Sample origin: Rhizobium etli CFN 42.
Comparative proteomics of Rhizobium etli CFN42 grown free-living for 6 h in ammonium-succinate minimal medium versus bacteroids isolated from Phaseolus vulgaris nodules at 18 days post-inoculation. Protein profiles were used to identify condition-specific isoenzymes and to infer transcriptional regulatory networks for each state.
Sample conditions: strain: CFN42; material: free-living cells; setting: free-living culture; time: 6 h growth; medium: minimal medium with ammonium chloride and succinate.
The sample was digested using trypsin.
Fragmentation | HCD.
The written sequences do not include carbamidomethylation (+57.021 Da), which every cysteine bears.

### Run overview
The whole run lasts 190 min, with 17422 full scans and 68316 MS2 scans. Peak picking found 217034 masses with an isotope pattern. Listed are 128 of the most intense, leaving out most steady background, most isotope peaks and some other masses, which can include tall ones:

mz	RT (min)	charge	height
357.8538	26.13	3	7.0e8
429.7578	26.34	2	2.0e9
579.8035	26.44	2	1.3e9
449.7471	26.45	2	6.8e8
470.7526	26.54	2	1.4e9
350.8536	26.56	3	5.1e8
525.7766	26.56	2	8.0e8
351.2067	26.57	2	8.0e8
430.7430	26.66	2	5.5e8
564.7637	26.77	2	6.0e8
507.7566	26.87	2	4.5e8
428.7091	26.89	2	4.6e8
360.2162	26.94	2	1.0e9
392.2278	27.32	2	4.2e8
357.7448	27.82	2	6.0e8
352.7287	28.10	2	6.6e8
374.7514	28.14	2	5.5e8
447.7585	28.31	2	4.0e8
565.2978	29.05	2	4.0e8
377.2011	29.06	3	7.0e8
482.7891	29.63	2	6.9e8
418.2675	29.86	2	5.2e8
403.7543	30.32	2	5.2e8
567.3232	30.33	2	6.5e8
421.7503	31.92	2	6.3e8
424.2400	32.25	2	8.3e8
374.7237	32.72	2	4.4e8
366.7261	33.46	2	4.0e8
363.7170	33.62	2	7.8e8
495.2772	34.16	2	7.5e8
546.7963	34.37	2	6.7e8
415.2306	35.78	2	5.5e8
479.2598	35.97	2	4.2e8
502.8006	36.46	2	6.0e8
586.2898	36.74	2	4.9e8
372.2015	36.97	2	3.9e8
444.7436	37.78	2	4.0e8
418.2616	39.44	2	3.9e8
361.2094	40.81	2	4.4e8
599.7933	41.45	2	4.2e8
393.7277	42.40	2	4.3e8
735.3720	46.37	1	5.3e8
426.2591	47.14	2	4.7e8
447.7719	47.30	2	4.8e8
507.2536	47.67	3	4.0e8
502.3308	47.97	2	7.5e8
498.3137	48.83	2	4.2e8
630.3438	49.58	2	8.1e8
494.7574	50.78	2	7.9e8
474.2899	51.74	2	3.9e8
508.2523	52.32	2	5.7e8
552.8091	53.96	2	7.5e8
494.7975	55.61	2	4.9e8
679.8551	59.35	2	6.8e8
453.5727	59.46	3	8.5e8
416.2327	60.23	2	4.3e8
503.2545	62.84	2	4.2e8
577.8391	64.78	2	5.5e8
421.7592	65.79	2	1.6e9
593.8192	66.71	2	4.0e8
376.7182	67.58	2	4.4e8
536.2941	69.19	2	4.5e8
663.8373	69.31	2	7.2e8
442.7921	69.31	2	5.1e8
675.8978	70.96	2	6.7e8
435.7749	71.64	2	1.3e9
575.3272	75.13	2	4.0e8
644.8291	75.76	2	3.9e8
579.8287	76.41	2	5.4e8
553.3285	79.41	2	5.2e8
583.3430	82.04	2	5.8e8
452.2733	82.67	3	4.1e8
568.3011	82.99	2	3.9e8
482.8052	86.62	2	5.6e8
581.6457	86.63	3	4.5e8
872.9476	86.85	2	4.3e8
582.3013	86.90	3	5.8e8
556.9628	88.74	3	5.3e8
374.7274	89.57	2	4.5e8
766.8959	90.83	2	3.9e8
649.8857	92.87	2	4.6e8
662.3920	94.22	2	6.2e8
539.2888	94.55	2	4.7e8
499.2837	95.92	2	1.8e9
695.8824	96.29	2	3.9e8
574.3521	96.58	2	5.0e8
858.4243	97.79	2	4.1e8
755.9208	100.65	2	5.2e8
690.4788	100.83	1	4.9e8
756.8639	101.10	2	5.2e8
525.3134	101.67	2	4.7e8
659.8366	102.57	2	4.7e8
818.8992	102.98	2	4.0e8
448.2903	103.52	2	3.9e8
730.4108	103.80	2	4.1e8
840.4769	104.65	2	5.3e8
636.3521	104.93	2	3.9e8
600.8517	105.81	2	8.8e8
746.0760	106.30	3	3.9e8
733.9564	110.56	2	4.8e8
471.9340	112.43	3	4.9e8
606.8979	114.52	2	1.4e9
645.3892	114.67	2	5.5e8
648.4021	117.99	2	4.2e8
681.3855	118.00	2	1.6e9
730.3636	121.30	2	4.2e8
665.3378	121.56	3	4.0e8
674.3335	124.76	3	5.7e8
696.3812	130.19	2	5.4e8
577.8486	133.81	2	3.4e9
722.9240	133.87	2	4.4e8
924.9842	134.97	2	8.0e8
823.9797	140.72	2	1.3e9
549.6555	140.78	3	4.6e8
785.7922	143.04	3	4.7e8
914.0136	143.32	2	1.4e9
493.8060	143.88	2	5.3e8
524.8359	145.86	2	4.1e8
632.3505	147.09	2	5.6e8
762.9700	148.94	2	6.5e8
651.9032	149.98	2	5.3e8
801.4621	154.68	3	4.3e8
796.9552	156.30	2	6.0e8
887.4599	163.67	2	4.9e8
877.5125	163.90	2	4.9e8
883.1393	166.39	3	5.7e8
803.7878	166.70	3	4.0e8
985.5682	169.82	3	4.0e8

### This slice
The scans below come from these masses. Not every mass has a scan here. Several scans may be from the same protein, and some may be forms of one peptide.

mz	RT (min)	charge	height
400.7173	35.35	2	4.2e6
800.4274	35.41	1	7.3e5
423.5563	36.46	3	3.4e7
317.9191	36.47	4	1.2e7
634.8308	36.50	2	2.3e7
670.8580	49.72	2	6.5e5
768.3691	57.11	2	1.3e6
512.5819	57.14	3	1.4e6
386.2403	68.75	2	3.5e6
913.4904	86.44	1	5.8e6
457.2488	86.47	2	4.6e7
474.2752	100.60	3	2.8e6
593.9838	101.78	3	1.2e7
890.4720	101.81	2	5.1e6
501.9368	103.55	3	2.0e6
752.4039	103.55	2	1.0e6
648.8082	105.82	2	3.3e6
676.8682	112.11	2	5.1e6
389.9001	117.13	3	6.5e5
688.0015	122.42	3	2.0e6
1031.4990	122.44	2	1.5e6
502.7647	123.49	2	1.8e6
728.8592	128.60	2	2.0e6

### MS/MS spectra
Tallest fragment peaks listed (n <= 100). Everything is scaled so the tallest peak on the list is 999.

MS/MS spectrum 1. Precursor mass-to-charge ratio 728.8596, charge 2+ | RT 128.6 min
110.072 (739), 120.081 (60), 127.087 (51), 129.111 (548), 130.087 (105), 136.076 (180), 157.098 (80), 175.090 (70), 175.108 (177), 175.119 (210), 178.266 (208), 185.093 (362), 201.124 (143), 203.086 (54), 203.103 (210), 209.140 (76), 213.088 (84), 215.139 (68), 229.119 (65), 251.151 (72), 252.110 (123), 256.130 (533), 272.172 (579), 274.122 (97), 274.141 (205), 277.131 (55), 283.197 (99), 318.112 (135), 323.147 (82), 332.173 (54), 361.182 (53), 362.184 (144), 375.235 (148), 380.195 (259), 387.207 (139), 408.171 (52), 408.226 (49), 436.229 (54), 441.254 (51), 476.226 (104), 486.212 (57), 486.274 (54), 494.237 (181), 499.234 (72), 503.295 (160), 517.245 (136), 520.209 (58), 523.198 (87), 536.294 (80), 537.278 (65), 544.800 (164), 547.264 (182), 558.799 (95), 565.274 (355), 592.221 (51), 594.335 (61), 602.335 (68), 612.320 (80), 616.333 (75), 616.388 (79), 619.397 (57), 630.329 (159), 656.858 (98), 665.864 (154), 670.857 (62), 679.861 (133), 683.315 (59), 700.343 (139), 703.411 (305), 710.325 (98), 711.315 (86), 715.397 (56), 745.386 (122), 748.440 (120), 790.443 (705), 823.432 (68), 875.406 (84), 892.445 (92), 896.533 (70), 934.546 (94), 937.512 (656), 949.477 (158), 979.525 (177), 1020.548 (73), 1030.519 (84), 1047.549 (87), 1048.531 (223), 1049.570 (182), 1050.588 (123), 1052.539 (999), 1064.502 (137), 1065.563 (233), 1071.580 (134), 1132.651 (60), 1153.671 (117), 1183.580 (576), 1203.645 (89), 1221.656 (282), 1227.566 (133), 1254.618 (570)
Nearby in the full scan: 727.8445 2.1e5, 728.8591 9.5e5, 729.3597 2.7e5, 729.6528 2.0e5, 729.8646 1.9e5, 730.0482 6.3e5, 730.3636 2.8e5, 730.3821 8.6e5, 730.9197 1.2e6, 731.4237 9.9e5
Peak labels: y9 = 1052.539, y7 = 790.443, y8 = 937.512, y10 = 1183.580, y11 = 1254.618, b3-H2O = 256.130, b2-H2O = 185.093, y6 = 703.411, y1 = 175.119, b2 = 203.103, b3 = 274.141, a2 = 175.108, y4 = 503.295, y3 = 375.235, internal AMD = 318.112, imm(F) = 120.081, b5 = 520.209
Candidate sequences:
  TTAMDFSSIQSLR [99%]
Protein: ATP-dependent DNA helicase protein (mgpS, Q2K320)

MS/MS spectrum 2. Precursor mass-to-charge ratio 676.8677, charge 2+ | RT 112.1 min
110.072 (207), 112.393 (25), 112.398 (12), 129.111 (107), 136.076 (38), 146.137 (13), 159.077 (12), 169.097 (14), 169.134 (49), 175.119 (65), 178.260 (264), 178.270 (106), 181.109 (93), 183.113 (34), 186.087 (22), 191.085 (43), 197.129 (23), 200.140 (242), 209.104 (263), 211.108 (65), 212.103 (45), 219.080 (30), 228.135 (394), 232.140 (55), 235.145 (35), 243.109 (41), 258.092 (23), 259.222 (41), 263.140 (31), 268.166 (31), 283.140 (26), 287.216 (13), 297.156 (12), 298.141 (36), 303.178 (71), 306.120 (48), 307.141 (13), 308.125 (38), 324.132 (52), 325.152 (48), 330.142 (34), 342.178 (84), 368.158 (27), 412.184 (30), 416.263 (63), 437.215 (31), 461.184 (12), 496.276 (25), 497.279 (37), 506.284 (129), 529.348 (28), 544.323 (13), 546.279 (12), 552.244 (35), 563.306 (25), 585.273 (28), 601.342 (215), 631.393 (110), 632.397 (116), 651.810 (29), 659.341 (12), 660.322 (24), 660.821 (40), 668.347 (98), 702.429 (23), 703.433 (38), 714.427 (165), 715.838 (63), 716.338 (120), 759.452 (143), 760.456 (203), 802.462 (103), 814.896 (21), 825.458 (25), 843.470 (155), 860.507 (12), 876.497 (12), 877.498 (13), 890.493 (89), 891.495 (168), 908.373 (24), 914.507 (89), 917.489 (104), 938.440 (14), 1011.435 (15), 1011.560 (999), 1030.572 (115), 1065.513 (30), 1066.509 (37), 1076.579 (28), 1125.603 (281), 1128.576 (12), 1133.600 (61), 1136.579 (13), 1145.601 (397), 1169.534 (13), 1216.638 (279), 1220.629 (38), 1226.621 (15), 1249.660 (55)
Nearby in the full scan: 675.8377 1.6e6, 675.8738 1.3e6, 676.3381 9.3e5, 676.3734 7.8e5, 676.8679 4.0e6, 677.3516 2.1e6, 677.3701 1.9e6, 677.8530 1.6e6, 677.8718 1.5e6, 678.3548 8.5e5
Peak labels: y10 = 1011.560, b2 = 228.135, y11 = 1125.603, a2 = 200.140, y6 = 601.342, y7 = 714.427, y8 = 843.470, y10(2+) = 506.284, y9 = 914.507, b3 = 342.178, y3 = 303.178, b2-NH3 = 211.108, y1 = 175.119, y4 = 416.263, y2 = 232.140, b3-NH3 = 325.152, internal NP = 212.103, y10-H2O(2+) = 497.279, internal PAE = 298.141, internal NPAE = 412.184, internal NPA = 283.140, y8-H2O = 825.458, y11(2+) = 563.306, internal GQ = 186.087, internal PA = 169.097, y5 = 544.323
Candidate sequences:
  NLNPAELGQIAGR [99%]
Protein: ATP-dependent DNA helicase protein (mgpS, Q2K320)

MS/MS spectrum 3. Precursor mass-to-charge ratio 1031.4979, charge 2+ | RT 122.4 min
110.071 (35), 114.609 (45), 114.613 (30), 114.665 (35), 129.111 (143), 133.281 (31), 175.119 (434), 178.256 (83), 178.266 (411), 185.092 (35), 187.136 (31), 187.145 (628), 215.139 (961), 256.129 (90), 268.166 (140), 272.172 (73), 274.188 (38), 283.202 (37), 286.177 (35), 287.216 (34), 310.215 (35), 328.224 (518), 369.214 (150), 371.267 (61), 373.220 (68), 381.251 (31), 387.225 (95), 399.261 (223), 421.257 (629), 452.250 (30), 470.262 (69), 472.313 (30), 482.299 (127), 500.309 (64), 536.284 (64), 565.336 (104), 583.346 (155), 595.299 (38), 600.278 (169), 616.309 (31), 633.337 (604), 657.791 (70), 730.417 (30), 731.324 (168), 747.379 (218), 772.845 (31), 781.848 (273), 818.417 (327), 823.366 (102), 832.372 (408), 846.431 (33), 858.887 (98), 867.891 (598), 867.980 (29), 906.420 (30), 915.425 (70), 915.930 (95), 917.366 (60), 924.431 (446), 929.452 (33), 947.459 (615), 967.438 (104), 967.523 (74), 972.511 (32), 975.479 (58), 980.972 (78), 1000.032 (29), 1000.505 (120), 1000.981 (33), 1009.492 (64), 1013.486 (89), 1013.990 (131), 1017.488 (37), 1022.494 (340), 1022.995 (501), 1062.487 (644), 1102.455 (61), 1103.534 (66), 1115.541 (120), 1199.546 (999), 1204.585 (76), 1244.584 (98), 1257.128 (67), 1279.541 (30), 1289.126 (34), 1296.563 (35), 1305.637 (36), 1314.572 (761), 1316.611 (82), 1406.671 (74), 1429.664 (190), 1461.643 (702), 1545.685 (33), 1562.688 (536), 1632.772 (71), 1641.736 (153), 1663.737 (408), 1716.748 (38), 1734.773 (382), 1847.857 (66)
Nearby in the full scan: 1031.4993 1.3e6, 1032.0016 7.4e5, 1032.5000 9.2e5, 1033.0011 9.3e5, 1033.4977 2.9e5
Peak labels: y10 = 1199.546, b2 = 215.139, y11 = 1314.572, y12 = 1461.643, y9 = 1062.487, y3 = 421.257, a2 = 187.145, y8 = 947.459, y5 = 633.337, y15(2+) = 867.891, y13 = 1562.688, b3 = 328.224, prec-H2O(2+) isotope = 1022.995, y16(2+) = 924.431, y1 = 175.119, y14 = 1663.737, y14(2+) = 832.372, y15 = 1734.773, prec-H2O(2+) = 1022.494, y7 = 818.417, y13(2+) = 781.848, b4 = 399.261, y6 = 747.379, b13 = 1429.664, y10(2+) = 600.278, y12(2+) = 731.324, b6-H2O = 583.346, b15 = 1641.736, internal IAT-H2O = 268.166, b5-H2O = 482.299, b9 = 1000.505, b10 = 1115.541, y14-H2O(2+) = 823.366, b11 = 1244.584, y15-H2O(2+) = 858.887, internal IATT = 387.225, y16-H2O(2+) isotope = 915.930, y17(2+) = 980.972, y16-H2O(2+) = 915.425, y11(2+) = 657.791, y16 = 1847.857, y4 = 536.284, b5 = 500.309, a4 = 371.267, y2 = 274.188, imm(H) = 110.071, b3-H2O = 310.215, internal IAT = 286.177, y11-H2O = 1296.563, y8-H2O = 929.452, a9 = 972.511, y13-H2O(2+) = 772.845, y5-NH3 = 616.309, b4-H2O = 381.251, a5 = 472.313, b7-H2O = 730.417
Candidate sequences:
  TLIATTFDHDEANPDFVR [99%]
Protein: Probable transcriptional regulator protein, TetR family (RHE_PC00210, Q2K1Q5)

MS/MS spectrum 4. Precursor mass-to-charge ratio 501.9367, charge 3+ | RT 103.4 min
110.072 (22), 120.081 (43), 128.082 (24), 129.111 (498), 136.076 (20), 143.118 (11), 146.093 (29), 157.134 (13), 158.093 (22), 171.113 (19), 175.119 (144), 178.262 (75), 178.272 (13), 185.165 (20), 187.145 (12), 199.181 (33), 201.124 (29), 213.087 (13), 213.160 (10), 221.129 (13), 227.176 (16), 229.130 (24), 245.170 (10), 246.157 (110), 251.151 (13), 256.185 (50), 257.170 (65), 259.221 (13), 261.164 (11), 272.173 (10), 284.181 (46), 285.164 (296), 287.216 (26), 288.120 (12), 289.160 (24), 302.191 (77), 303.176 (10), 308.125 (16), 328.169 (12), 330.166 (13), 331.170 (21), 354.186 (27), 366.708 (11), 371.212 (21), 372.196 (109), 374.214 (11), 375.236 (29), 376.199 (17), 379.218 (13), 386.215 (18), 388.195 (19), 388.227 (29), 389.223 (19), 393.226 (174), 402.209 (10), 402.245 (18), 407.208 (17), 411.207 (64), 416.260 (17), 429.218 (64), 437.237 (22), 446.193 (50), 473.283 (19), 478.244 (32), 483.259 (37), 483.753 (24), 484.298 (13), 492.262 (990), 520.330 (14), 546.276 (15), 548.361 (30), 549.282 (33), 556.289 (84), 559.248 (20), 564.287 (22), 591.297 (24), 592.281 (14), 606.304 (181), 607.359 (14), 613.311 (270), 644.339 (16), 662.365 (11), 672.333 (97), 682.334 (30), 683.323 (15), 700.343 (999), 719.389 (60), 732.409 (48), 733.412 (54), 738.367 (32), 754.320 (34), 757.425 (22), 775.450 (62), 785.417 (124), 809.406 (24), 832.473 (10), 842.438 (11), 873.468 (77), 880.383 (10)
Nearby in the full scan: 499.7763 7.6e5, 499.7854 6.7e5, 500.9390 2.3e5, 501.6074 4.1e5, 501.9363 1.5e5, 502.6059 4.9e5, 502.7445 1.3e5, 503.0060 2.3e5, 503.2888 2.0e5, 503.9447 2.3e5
Peak labels: y6 = 606.304, y1 = 175.119, b7 = 785.417, b6 = 672.333, y7 = 719.389, y5 = 549.282, y4 = 478.244, a7 = 757.425, y1-NH3 = 158.093, b5 = 559.248, y9(2+) = 473.283, y3 = 407.208, a6 = 644.339, y8 = 832.473
Candidate sequences:
  GRDETLLLGAATMR [90%]
Protein: ATP-dependent DNA helicase protein (mgpS, Q2K320)

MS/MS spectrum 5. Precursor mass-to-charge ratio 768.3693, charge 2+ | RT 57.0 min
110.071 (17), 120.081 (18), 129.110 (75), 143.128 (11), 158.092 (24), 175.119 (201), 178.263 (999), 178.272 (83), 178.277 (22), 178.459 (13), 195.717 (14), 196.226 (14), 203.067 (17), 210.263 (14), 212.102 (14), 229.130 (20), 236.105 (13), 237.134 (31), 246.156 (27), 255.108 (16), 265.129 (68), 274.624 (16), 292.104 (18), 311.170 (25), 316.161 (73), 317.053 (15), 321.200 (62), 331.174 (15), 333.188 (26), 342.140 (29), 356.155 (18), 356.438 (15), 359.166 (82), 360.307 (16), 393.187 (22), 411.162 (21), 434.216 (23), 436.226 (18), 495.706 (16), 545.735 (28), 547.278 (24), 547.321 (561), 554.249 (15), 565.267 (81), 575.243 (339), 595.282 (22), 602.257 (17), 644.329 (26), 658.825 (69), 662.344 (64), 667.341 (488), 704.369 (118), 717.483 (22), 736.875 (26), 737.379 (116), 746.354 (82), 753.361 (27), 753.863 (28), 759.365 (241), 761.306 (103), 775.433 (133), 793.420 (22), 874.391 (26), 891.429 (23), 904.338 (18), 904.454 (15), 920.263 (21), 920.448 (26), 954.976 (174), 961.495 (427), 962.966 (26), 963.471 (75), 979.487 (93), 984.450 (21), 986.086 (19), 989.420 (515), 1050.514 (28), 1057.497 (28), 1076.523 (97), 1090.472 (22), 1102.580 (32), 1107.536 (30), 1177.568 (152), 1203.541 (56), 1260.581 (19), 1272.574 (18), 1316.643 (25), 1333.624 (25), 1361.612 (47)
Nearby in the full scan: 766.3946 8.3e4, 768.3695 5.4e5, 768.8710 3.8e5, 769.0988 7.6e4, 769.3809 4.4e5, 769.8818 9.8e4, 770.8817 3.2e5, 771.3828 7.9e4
Peak labels: y5 = 547.321, b9 = 989.420, y12(2+) = 667.341, y9 = 961.495, b5 = 575.243, prec-H2O(2+) = 759.365, y1 = 175.119, y11 = 1177.568, y7 = 775.433, b7 = 761.306, y10 = 1076.523, b3 = 359.166, y3-NH3 = 316.161, y12-NH3(2+) = 658.825, y6 = 662.344, b11 = 1203.541, b13 = 1361.612, b3-NH3 = 342.140, b10(2+) = 545.735, y2 = 246.156, b8 = 874.391, y6-H2O = 644.329, y3 = 333.188, y12-NH3 = 1316.643, a13 = 1333.624, y1-NH3 = 158.092, b10 = 1090.472, y2-NH3 = 229.130, b12-H2O = 1272.574, b2 = 203.067, a3 = 331.174
Candidate sequences:
  SDRTDGEIDTLSAR [99%]
Protein: ATP-dependent DNA helicase protein (mgpS, Q2K320)

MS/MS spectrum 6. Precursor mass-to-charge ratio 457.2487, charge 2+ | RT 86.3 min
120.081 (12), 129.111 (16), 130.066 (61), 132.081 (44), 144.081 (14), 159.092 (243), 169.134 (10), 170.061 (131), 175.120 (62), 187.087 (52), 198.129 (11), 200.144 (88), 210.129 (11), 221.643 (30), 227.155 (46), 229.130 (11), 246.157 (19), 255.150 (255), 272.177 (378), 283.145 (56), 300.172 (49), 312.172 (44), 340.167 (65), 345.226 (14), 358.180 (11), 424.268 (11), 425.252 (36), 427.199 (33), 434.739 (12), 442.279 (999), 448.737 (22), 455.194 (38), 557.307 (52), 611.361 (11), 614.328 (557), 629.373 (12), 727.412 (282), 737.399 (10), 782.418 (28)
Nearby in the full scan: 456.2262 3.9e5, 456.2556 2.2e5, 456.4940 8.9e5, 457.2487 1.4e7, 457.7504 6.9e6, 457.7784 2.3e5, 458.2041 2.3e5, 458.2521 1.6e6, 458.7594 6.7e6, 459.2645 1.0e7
Peak labels: y4 = 442.279, y6 = 614.328, a2 = 272.177, y7 = 727.412, imm(W) = 159.092, y1 = 175.120, y5 = 557.307, b2 = 300.172, y4-NH3 = 425.252, y4(2+) = 221.643, prec-NH3(2+) = 448.737, y2 = 246.157, y3 = 345.226, y4-H2O = 424.268, y2-NH3 = 229.130
Candidate sequences:
  WLGDPVAR [99%]
Protein: ATP-dependent DNA helicase protein (mgpS, Q2K320)

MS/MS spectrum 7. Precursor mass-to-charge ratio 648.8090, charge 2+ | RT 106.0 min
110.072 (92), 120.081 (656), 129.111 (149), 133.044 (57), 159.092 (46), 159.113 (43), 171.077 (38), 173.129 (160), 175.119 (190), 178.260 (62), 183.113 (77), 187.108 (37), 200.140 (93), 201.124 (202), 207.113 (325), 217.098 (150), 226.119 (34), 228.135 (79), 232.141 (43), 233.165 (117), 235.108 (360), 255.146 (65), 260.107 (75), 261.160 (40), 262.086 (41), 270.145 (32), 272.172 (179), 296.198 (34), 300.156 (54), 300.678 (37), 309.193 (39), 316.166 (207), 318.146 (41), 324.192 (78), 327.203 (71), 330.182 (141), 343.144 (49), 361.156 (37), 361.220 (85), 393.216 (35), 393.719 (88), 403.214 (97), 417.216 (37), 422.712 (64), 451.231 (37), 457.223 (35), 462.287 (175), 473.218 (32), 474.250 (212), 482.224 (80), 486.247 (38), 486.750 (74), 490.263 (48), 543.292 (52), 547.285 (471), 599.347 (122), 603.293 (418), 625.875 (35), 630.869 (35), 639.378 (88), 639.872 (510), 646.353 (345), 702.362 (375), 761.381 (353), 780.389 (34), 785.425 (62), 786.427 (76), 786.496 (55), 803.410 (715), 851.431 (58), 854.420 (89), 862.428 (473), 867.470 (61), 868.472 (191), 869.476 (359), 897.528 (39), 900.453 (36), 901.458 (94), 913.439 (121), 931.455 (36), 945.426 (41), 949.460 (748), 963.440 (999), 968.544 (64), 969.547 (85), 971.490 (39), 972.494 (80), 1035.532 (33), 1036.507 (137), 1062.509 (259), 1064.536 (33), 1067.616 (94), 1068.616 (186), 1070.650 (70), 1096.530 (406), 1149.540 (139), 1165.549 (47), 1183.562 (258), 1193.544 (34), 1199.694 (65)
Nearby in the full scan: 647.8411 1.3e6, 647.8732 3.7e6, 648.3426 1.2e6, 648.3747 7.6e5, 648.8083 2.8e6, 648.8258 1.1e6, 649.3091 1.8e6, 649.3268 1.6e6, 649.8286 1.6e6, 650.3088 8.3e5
Peak labels: y8 = 963.440, y7 = 803.410, imm(F) = 120.081, y5 = 603.293, y6 = 702.362, b2 = 235.108, a2 = 207.113, y9 = 1062.509, y4 = 474.250, b3-H2O = 316.166, y1 = 175.119, y2 = 272.172, b2-H2O = 217.098, y10 = 1149.540, y3 = 403.214, y8(2+) = 482.224, y2-NH3 = 255.146, imm(C(cam)) = 133.044, internal VEA = 300.156, internal VCT-H2O = 343.144, y8-H2O = 945.426, internal VCT = 361.156, y4-NH3 = 457.223, y8-H2O(2+) = 473.218
Candidate sequences:
  FSVCTVEAMPR [99%]
Protein: ATP-dependent DNA helicase protein (mgpS, Q2K320)
Apparently also in the isolation window: LSFSTDVGESVR [z=2] - b2 = 201.124, y3 = 361.220, y4 = 490.263, y5 = 547.285, y6 = 646.353, y7 = 761.381, y8 = 862.428, y9 = 949.460, y10 = 1096.530, y11 = 1183.562

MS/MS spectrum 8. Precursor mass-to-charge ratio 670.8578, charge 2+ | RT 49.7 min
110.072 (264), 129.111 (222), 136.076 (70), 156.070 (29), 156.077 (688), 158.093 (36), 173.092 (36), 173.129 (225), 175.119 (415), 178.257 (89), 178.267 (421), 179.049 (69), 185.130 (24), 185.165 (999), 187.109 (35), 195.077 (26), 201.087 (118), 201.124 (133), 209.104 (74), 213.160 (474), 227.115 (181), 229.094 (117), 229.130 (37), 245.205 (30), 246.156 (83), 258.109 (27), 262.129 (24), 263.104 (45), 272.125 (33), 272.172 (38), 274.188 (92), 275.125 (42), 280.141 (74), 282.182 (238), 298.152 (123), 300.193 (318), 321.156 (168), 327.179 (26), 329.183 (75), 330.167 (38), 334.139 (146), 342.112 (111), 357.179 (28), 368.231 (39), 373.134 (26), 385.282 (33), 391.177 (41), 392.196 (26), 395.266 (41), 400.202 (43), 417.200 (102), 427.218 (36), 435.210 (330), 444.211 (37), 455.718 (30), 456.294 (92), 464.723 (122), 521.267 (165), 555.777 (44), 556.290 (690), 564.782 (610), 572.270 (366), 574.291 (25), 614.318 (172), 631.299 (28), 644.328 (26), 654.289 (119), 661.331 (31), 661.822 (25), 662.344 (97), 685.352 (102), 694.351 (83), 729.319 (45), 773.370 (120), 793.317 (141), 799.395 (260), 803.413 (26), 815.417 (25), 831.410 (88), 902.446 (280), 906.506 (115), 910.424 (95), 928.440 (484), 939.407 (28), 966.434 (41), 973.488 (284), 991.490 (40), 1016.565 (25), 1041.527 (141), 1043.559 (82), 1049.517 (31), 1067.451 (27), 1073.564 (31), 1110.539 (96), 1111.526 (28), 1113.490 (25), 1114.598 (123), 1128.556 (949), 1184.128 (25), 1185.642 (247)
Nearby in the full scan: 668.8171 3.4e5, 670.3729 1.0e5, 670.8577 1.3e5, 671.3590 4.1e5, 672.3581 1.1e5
Peak labels: a2 = 185.165, y10 = 1128.556, y1 = 156.077, y10(2+) = 564.782, y8 = 928.440, b2 = 213.160, y5 = 572.270, y4 = 435.210, b3 = 300.193, imm(H) = 110.072, y7 = 799.395, b11 = 1185.642, b3-H2O = 282.182, internal SI-CO = 173.129, y2 = 227.115, y11(2+) = 614.318, y9(2+) = 521.267, y9 = 1041.527, internal SI = 201.124, b10 = 1114.598, y3 = 298.152, y8(2+) = 464.723, b8 = 906.506, y6 = 685.352, y4-H2O = 417.200, prec-NH3(2+) = 662.344, y10-H2O = 1110.539, y8-H2O = 910.424, b9 = 1043.559, y2-H2O = 209.104, y3-H2O = 280.141, y10-H2O(2+) = 555.777, y7(2+) = 400.202, internal HH = 275.125, b4-H2O = 395.266, internal SIE = 330.167, internal SIEN = 444.211, internal VS = 187.109, y8-H2O(2+) = 455.718, y10-NH3 = 1111.526, internal IEN = 357.179
Candidate sequences:
  LVSIENIHHAAH [99%]
Protein: Probable transcriptional regulator protein, TetR family (RHE_PC00210, Q2K1Q5)

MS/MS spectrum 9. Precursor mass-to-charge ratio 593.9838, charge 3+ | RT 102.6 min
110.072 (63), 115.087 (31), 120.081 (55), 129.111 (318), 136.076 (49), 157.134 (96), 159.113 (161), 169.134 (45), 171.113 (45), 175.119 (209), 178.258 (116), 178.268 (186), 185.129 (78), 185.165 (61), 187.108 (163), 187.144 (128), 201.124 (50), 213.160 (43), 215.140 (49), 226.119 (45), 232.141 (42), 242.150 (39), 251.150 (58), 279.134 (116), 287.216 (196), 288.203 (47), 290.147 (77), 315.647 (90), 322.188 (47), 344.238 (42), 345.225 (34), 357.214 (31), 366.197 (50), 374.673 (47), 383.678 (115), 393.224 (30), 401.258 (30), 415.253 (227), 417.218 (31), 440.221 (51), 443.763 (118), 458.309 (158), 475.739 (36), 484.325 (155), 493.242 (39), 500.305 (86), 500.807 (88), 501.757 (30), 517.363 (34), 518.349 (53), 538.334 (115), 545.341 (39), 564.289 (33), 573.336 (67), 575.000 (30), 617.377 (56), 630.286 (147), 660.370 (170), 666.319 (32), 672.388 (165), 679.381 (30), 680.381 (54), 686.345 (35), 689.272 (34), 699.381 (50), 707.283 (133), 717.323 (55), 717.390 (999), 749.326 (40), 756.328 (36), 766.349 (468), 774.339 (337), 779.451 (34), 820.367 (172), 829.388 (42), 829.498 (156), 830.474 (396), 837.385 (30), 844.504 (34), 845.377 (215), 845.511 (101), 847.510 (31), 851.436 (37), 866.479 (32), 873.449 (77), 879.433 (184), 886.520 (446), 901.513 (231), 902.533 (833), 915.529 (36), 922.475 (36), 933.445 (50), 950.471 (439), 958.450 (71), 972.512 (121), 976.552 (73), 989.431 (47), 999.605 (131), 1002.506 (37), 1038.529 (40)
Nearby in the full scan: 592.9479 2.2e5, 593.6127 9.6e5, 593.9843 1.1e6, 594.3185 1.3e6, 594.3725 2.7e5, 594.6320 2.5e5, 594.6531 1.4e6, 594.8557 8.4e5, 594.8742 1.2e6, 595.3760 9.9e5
Peak labels: y7 = 717.390, b8 = 766.349, b10 = 950.471, y8 = 830.474, y9 = 901.513, y1 = 175.119, b9 = 879.433, y6 = 660.370, y4 = 458.309, b8(2+) = 383.678, y5 = 573.336, imm(H) = 110.072, b2 = 251.150, b9(2+) = 440.221, b10-NH3 = 933.445, y7-H2O = 699.381, y2 = 288.203, b8-H2O(2+) = 374.673, b3 = 322.188, b8-NH3 = 749.326, internal AIG = 242.150, a9 = 851.436, b10(2+) = 475.739, a10 = 922.475, b6 = 564.289, b4 = 393.224
Candidate sequences:
  LHAAGNSDLAIGSDGLIR [99%]
Protein: ATP-dependent DNA helicase protein (mgpS, Q2K320)

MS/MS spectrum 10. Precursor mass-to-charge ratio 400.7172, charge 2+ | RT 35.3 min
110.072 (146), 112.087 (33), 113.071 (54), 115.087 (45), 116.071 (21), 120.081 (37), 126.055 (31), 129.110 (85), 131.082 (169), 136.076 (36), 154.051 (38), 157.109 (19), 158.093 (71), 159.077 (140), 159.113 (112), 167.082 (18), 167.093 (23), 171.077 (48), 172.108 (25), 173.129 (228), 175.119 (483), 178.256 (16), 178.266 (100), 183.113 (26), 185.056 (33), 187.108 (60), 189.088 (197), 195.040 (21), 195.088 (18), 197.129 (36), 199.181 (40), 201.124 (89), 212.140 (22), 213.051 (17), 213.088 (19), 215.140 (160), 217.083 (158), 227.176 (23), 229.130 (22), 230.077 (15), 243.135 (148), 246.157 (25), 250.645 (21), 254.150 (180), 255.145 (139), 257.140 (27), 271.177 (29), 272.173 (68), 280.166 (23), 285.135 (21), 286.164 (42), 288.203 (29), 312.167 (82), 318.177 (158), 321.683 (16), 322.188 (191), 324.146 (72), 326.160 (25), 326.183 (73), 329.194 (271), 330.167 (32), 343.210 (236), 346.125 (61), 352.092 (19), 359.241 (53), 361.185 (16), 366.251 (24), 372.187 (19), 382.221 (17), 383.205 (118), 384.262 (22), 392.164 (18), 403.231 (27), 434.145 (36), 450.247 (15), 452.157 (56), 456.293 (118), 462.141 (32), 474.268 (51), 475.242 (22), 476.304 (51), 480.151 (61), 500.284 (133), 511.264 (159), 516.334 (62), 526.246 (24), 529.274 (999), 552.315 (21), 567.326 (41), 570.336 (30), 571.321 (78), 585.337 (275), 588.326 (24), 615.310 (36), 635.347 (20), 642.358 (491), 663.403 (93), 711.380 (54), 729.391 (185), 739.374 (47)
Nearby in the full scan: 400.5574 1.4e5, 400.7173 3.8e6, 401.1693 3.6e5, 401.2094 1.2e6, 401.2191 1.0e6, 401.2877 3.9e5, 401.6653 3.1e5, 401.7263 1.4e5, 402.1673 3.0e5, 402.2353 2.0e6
Peak labels: y5 = 529.274, y6 = 642.358, y1 = 175.119, y3 = 329.194, internal SL-CO = 173.129, y7 = 729.391, b3-H2O = 254.150, a2 = 131.082, internal LE-CO = 215.140, y5-H2O = 511.264, internal LE = 243.135, b2 = 159.077, y2-NH3 = 255.145, y4-NH3 = 383.205, internal SL = 201.124, y3-NH3 = 312.167, y1-NH3 = 158.093, y2 = 272.173, y7-H2O = 711.380, imm(R-NH3) = 112.087, internal SLE = 330.167, internal SL-H2O = 183.113, y1-H2O = 157.109, y4-H2O = 382.221, y6(2+) = 321.683
Candidate sequences:
  ASLEAGPR [90%]
Protein: ATP-dependent DNA helicase protein (mgpS, Q2K320)
Apparently also in the isolation window: SEEIPAR [z=2] - b2 = 217.083, y2 = 246.157, y3 = 343.210, b3 = 346.125, y4 = 456.293, y5 = 585.337

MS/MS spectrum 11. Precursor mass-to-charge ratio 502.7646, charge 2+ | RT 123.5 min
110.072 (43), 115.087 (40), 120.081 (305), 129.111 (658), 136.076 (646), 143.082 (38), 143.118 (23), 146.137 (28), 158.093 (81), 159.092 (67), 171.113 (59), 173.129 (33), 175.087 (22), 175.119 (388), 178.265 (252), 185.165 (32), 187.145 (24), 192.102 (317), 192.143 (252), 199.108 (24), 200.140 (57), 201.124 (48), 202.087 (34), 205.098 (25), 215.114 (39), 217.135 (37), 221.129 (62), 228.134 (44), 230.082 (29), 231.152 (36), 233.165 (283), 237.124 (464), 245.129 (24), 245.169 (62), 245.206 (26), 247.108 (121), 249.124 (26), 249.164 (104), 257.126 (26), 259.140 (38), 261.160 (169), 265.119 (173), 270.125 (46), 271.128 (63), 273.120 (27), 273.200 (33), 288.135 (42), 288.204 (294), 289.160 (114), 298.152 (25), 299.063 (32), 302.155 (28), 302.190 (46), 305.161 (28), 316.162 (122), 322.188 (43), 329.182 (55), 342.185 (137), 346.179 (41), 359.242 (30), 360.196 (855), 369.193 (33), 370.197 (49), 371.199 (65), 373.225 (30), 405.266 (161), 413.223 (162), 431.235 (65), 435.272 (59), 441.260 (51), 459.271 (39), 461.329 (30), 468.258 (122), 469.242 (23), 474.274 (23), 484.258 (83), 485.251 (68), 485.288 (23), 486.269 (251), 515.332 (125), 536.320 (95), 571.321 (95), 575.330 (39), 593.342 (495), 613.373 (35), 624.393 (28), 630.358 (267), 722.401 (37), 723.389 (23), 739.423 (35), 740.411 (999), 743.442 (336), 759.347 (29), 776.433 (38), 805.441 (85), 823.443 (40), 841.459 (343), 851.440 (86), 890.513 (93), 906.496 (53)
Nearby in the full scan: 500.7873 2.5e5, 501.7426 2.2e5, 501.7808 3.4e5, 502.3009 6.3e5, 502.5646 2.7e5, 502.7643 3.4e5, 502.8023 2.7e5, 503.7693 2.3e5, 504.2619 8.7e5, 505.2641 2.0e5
Peak labels: y6 = 740.411, imm(Y) = 136.076, y5 = 593.342, a2 = 237.124, y1 = 175.119, y7 = 841.459, imm(F) = 120.081, b2 = 265.119, b2-H2O = 247.108, y4 = 536.320, y1-NH3 = 158.093, y3 = 435.272, y2 = 322.188, y7-H2O = 823.443, y5-H2O = 575.330, y6-H2O = 722.401, y2-NH3 = 305.161, y6-NH3 = 723.389
Candidate sequences:
  YTFGTIFR [99%]
Protein: Probable transcriptional regulator protein, TetR family (RHE_PC00210, Q2K1Q5)

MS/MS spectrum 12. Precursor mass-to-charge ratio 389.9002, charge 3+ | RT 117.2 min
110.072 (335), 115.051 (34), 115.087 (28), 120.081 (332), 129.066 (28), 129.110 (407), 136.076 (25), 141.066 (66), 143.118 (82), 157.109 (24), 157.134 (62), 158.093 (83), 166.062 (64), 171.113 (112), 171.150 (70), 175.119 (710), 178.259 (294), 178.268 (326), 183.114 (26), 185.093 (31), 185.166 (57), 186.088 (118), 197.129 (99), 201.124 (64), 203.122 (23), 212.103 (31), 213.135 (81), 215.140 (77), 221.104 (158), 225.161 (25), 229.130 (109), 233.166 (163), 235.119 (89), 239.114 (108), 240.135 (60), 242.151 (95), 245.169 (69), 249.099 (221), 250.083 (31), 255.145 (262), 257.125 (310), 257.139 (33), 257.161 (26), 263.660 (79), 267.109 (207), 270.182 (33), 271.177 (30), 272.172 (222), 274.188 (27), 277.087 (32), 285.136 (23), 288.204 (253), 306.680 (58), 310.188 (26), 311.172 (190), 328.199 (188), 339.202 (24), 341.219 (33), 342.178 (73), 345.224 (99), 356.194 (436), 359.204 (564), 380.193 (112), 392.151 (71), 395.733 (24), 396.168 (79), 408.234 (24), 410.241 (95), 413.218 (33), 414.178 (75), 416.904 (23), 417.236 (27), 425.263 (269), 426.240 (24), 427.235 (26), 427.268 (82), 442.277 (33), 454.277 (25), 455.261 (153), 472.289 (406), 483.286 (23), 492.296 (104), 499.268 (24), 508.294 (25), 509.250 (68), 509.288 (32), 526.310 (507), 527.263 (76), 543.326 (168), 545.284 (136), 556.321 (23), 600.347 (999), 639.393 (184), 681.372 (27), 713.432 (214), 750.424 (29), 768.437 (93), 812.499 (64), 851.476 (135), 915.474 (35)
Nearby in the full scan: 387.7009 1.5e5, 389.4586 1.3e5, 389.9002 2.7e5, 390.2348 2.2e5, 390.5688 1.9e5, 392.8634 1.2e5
Peak labels: y6 = 600.347, y1 = 175.119, y3 = 359.204, b5 = 356.194, y4 = 472.289, b4 = 257.125, y2-NH3 = 255.145, y2 = 272.172, y7 = 713.432, a5 = 328.199, y5 = 543.326, b6 = 455.261, b3 = 186.088, a4 = 229.130, b4-H2O = 239.114, internal AAV = 242.151, a3 = 158.093, a6 = 427.268, y3-NH3 = 342.178, y8 = 812.499, b2 = 115.051, internal AVV = 270.182, internal AAVV = 341.219, y4-H2O = 454.277, y1-H2O = 157.109
Candidate sequences:
  GGAAVVLGALSPR [99%]
Protein: ATP-dependent DNA helicase protein (mgpS, Q2K320)

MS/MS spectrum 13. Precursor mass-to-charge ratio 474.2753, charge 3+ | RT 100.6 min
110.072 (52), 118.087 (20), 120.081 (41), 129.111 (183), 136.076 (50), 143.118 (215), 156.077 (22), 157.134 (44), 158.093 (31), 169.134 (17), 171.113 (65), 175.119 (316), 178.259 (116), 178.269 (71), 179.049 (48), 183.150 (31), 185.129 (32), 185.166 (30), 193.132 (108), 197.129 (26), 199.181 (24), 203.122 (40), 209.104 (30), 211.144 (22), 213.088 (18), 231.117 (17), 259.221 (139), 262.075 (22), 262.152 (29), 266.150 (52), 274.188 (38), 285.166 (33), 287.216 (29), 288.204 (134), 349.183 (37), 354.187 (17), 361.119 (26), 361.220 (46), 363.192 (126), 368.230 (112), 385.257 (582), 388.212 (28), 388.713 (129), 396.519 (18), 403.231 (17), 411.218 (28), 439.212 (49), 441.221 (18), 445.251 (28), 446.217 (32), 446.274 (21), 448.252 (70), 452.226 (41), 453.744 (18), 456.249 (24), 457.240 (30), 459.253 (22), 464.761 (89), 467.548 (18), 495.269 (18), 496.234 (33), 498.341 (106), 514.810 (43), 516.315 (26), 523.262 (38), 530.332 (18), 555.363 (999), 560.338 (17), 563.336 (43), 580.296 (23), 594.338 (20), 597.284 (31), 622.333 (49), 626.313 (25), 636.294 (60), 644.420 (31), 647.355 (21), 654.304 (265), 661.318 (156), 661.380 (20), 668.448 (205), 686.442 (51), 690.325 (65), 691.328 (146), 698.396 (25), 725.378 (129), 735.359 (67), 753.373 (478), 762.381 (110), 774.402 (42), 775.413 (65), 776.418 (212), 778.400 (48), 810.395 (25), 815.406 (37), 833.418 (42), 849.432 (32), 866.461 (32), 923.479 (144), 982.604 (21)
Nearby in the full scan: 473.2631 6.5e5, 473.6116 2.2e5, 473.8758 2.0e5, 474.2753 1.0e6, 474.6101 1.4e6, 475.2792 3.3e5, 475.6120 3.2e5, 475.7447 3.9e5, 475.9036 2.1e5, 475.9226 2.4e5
Peak labels: y5 = 555.363, y3 = 385.257, b8 = 753.373, y1 = 175.119, b7 = 654.304, internal VA-CO = 143.118, y6 = 668.448, b10 = 923.479, y2 = 288.204, a8 = 725.378, y3-NH3 = 368.230, y3(2+) = 193.132, y4 = 498.341, b8-H2O = 735.359, internal VA = 171.113, b7-H2O = 636.294, imm(H) = 110.072, b4 = 439.212, a2 = 203.122, b5 = 496.234, b9 = 866.461, y1-NH3 = 158.093, internal LP-CO = 183.150, b6 = 597.284, internal AH = 209.104, a4 = 411.218, a7 = 626.313, internal LP = 211.144, y10 = 982.604, y11(2+) = 560.338, b2 = 231.117
Candidate sequences:
  MVAHGTGVIGLPLR [99%]
Protein: ATP-dependent DNA helicase protein (mgpS, Q2K320)

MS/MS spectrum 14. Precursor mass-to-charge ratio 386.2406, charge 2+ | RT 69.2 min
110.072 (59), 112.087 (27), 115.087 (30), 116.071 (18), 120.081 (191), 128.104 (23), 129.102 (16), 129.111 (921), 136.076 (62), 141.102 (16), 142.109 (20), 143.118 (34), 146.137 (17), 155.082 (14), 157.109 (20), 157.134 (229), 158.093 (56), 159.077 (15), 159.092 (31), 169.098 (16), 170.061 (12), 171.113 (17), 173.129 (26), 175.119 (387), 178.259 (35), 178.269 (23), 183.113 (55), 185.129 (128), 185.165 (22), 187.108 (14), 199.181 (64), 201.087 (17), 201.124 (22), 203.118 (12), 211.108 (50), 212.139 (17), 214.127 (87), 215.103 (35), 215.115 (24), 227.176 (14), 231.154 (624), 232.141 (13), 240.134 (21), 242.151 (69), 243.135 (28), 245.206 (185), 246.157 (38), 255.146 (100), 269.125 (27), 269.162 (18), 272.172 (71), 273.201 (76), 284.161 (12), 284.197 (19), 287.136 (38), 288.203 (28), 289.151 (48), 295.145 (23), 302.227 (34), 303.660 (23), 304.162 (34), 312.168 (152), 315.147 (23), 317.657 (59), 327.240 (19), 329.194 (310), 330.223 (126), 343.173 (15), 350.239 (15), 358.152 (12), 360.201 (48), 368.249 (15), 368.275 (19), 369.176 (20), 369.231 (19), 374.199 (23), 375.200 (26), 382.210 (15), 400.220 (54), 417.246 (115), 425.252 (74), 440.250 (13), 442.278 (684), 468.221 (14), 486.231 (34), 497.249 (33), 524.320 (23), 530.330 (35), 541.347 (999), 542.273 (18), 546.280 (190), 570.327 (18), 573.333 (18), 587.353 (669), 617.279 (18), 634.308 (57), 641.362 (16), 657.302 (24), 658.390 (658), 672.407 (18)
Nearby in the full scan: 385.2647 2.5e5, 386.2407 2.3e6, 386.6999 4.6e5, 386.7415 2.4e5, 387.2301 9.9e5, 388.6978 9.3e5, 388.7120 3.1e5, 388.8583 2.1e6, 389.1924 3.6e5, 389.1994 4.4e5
Peak labels: y5 = 587.353, y6 = 658.390, y1 = 175.119, a2 = 157.134, b2 = 185.129, y3 = 417.246, b3 = 242.151, y1-NH3 = 158.093, y3-NH3 = 400.220, y2-NH3 = 287.136, y4 = 530.330, y2 = 304.162, imm(R-NH3) = 112.087, y1-H2O = 157.109, internal GIL = 284.197, y5-NH3 = 570.327, y6-NH3 = 641.362
Candidate sequences:
  IAGILER [70%]
  IAGLIER [15%]
  LAGLIER [15%]
Protein: Probable transcriptional regulator protein, TetR family (RHE_PC00210, Q2K1Q5) (or a close relative)

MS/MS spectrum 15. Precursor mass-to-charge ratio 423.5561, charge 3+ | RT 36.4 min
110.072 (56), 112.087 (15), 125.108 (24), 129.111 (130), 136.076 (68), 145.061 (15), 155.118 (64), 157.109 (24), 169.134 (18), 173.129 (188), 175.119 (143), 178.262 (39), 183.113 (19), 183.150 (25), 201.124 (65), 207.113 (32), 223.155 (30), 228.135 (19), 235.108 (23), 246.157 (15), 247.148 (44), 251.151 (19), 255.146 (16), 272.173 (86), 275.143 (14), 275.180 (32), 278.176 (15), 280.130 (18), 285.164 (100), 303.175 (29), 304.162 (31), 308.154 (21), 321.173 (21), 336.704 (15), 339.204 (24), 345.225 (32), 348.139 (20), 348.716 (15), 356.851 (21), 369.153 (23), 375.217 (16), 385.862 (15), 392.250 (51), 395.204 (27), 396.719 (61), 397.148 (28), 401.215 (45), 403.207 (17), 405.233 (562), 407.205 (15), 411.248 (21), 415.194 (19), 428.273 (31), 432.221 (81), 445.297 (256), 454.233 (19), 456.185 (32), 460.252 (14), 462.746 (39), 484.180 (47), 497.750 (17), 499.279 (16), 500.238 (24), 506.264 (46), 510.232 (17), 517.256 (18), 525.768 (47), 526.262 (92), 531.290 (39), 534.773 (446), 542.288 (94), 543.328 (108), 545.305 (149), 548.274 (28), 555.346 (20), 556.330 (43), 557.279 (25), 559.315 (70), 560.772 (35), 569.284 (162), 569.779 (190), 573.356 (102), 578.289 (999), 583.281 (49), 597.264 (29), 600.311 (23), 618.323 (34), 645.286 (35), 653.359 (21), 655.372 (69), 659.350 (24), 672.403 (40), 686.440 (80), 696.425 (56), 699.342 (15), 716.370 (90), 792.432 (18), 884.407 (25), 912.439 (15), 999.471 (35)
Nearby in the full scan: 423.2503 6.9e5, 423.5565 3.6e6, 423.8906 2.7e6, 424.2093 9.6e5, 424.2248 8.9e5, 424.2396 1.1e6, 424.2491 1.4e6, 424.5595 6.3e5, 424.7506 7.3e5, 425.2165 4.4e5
Peak labels: y10(2+) = 578.289, y6(2+) = 405.233, y9(2+) = 534.773, y10-NH3(2+) = 569.779, a2 = 173.129, y10-H2O(2+) = 569.284, y1 = 175.119, y4-NH3 = 542.288, y9-NH3(2+) = 526.262, y2 = 272.173, y4 = 559.315, y5-NH3 = 655.372, b2 = 201.124, y6-NH3(2+) = 396.719, imm(H) = 110.072, y9-H2O(2+) = 525.768, y8(2+) = 506.264, y5 = 672.403, y7(2+) = 462.746, y3 = 428.273, internal HI-CO = 223.155, b6 = 597.264, internal GSDH = 397.148, y1-H2O = 157.109, y9(3+) = 356.851, y3-NH3 = 411.248, internal HI = 251.151, y7-NH3(2+) = 454.233, b2-H2O = 183.113, y6-NH3 = 792.432, y8-NH3(2+) = 497.750, y2-NH3 = 255.146, y10(3+) = 385.862, internal SG = 145.061, y5(2+) = 336.704, imm(R-NH3) = 112.087
Candidate sequences:
  LSGSDHIMRPR [99%]
Protein: ATP-dependent DNA helicase protein (mgpS, Q2K320)
Apparently also in the isolation window: MGQADGLR [z=2] - y3 = 345.225, y4 = 460.252, y5 = 531.290, y6 = 659.350, y7 = 716.370

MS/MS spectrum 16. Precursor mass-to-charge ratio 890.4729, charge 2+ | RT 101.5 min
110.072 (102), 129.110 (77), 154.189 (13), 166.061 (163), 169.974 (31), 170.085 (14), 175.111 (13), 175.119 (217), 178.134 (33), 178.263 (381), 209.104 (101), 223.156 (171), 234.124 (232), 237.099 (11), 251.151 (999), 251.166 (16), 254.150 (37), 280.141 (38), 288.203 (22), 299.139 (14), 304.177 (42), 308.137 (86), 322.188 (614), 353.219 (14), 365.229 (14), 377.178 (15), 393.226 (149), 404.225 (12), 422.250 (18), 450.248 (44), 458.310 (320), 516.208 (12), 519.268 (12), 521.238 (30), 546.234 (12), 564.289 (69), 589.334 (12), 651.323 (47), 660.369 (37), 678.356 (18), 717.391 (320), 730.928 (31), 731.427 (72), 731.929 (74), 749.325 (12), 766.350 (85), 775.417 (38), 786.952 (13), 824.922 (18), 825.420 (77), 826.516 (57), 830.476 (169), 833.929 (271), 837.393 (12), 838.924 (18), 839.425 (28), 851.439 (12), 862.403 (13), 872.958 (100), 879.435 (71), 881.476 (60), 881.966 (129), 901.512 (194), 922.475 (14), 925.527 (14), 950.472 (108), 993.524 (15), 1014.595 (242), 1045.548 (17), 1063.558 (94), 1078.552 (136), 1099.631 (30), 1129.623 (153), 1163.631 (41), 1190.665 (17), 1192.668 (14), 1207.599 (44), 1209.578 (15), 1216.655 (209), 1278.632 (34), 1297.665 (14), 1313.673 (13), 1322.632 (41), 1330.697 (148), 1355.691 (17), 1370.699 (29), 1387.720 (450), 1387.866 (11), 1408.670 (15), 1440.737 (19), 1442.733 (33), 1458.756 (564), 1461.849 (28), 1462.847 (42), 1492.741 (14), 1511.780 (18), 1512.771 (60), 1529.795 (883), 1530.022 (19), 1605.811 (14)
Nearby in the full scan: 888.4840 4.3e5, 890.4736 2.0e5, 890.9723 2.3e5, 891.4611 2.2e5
The same neutral mass as scan 9, in a different charge state. Shared peaks include scan 9's b10, y1, y2, y4, y6, y7, y8 and y9.
Peak labels: b2 = 251.151, y16 = 1529.795, b3 = 322.188, y15 = 1458.756, y14 = 1387.720, y7 = 717.391, y4 = 458.310, y17(2+) = 833.929, y10 = 1014.595, y1 = 175.119, y12 = 1216.655, y9 = 901.512, a2 = 223.156, y8 = 830.476, y11 = 1129.623, b4 = 393.226, y13 = 1330.697, prec-NH3(2+) = 881.966, b10 = 950.472, imm(H) = 110.072, internal HA = 209.104, b11 = 1063.558, b8 = 766.350, y17-NH3(2+) = 825.420, b9 = 879.435, b6 = 564.289, y16-NH3 = 1512.771, prec-H2O(2+) = 881.476, b7 = 651.323, b13 = 1207.599, b5 = 450.248, b3-H2O = 304.177, b14 = 1322.632, internal HAA = 280.141, y6 = 660.369, y14-NH3 = 1370.699, y2 = 288.203, y15-H2O = 1440.737, a5 = 422.250, y16-H2O = 1511.780, y17-H2O(2+) = 824.922, b11-H2O = 1045.548, b16 = 1492.741, a10 = 922.475, a4 = 365.229, b9-NH3 = 862.403, y13-NH3 = 1313.673, b8-NH3 = 749.325, a9 = 851.439
Candidate sequences:
  LHAAGNSDLAIGSDGLIR [99%]
Protein: ATP-dependent DNA helicase protein (mgpS, Q2K320)

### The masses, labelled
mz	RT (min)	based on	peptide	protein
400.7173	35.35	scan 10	ASLEAGPR	mgpS
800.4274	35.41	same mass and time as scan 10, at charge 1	ASLEAGPR	mgpS
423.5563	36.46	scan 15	LSGSDHIMRPR	mgpS
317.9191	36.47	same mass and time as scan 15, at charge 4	LSGSDHIMRPR	mgpS
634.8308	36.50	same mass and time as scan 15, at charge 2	LSGSDHIMRPR	mgpS
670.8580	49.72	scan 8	LVSIENIHHAAH	Probable transcriptional regulator protein, TetR family (Q2K1Q5)
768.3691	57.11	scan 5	SDRTDGEIDTLSAR	mgpS
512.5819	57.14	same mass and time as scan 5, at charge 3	SDRTDGEIDTLSAR	mgpS
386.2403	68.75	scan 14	IAGILER (I or L uncertain)	Probable transcriptional regulator protein, TetR family (Q2K1Q5) (or a close relative)
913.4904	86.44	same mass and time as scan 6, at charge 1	WLGDPVAR	mgpS
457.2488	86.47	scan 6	WLGDPVAR	mgpS
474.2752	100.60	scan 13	MVAHGTGVIGLPLR	mgpS
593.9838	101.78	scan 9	LHAAGNSDLAIGSDGLIR	mgpS
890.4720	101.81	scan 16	LHAAGNSDLAIGSDGLIR	mgpS
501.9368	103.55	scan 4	GRDETLLLGAATMR	mgpS
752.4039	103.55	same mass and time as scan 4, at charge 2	GRDETLLLGAATMR	mgpS
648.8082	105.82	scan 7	FSVCTVEAMPR	mgpS
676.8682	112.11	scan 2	NLNPAELGQIAGR	mgpS
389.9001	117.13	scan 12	GGAAVVLGALSPR	mgpS
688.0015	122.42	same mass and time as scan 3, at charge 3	TLIATTFDHDEANPDFVR	Probable transcriptional regulator protein, TetR family (Q2K1Q5)
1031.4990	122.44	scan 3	TLIATTFDHDEANPDFVR	Probable transcriptional regulator protein, TetR family (Q2K1Q5)
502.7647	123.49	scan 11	YTFGTIFR	Probable transcriptional regulator protein, TetR family (Q2K1Q5)
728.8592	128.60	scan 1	TTAMDFSSIQSLR	mgpS

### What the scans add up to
- Scans 1, 2, 4, 5, 6, 7, 9, 10, 12, 13, 15 and 16: 11 peptides of ATP-dependent DNA helicase protein (mgpS, Q2K320). These scans cover residues 27-40, 75-85, 118-131, 189-201, 250-262, 304-324, 408-421 and 543-579 of its 1052 residues.
- Scans 3, 8, 11 and 14: 4 peptides of Probable transcriptional regulator protein, TetR family (RHE_PC00210, Q2K1Q5). These scans cover residues 94-123, 141-147 and 179-186 of its 212 residues. 1 of the peptides could also come from a close relative.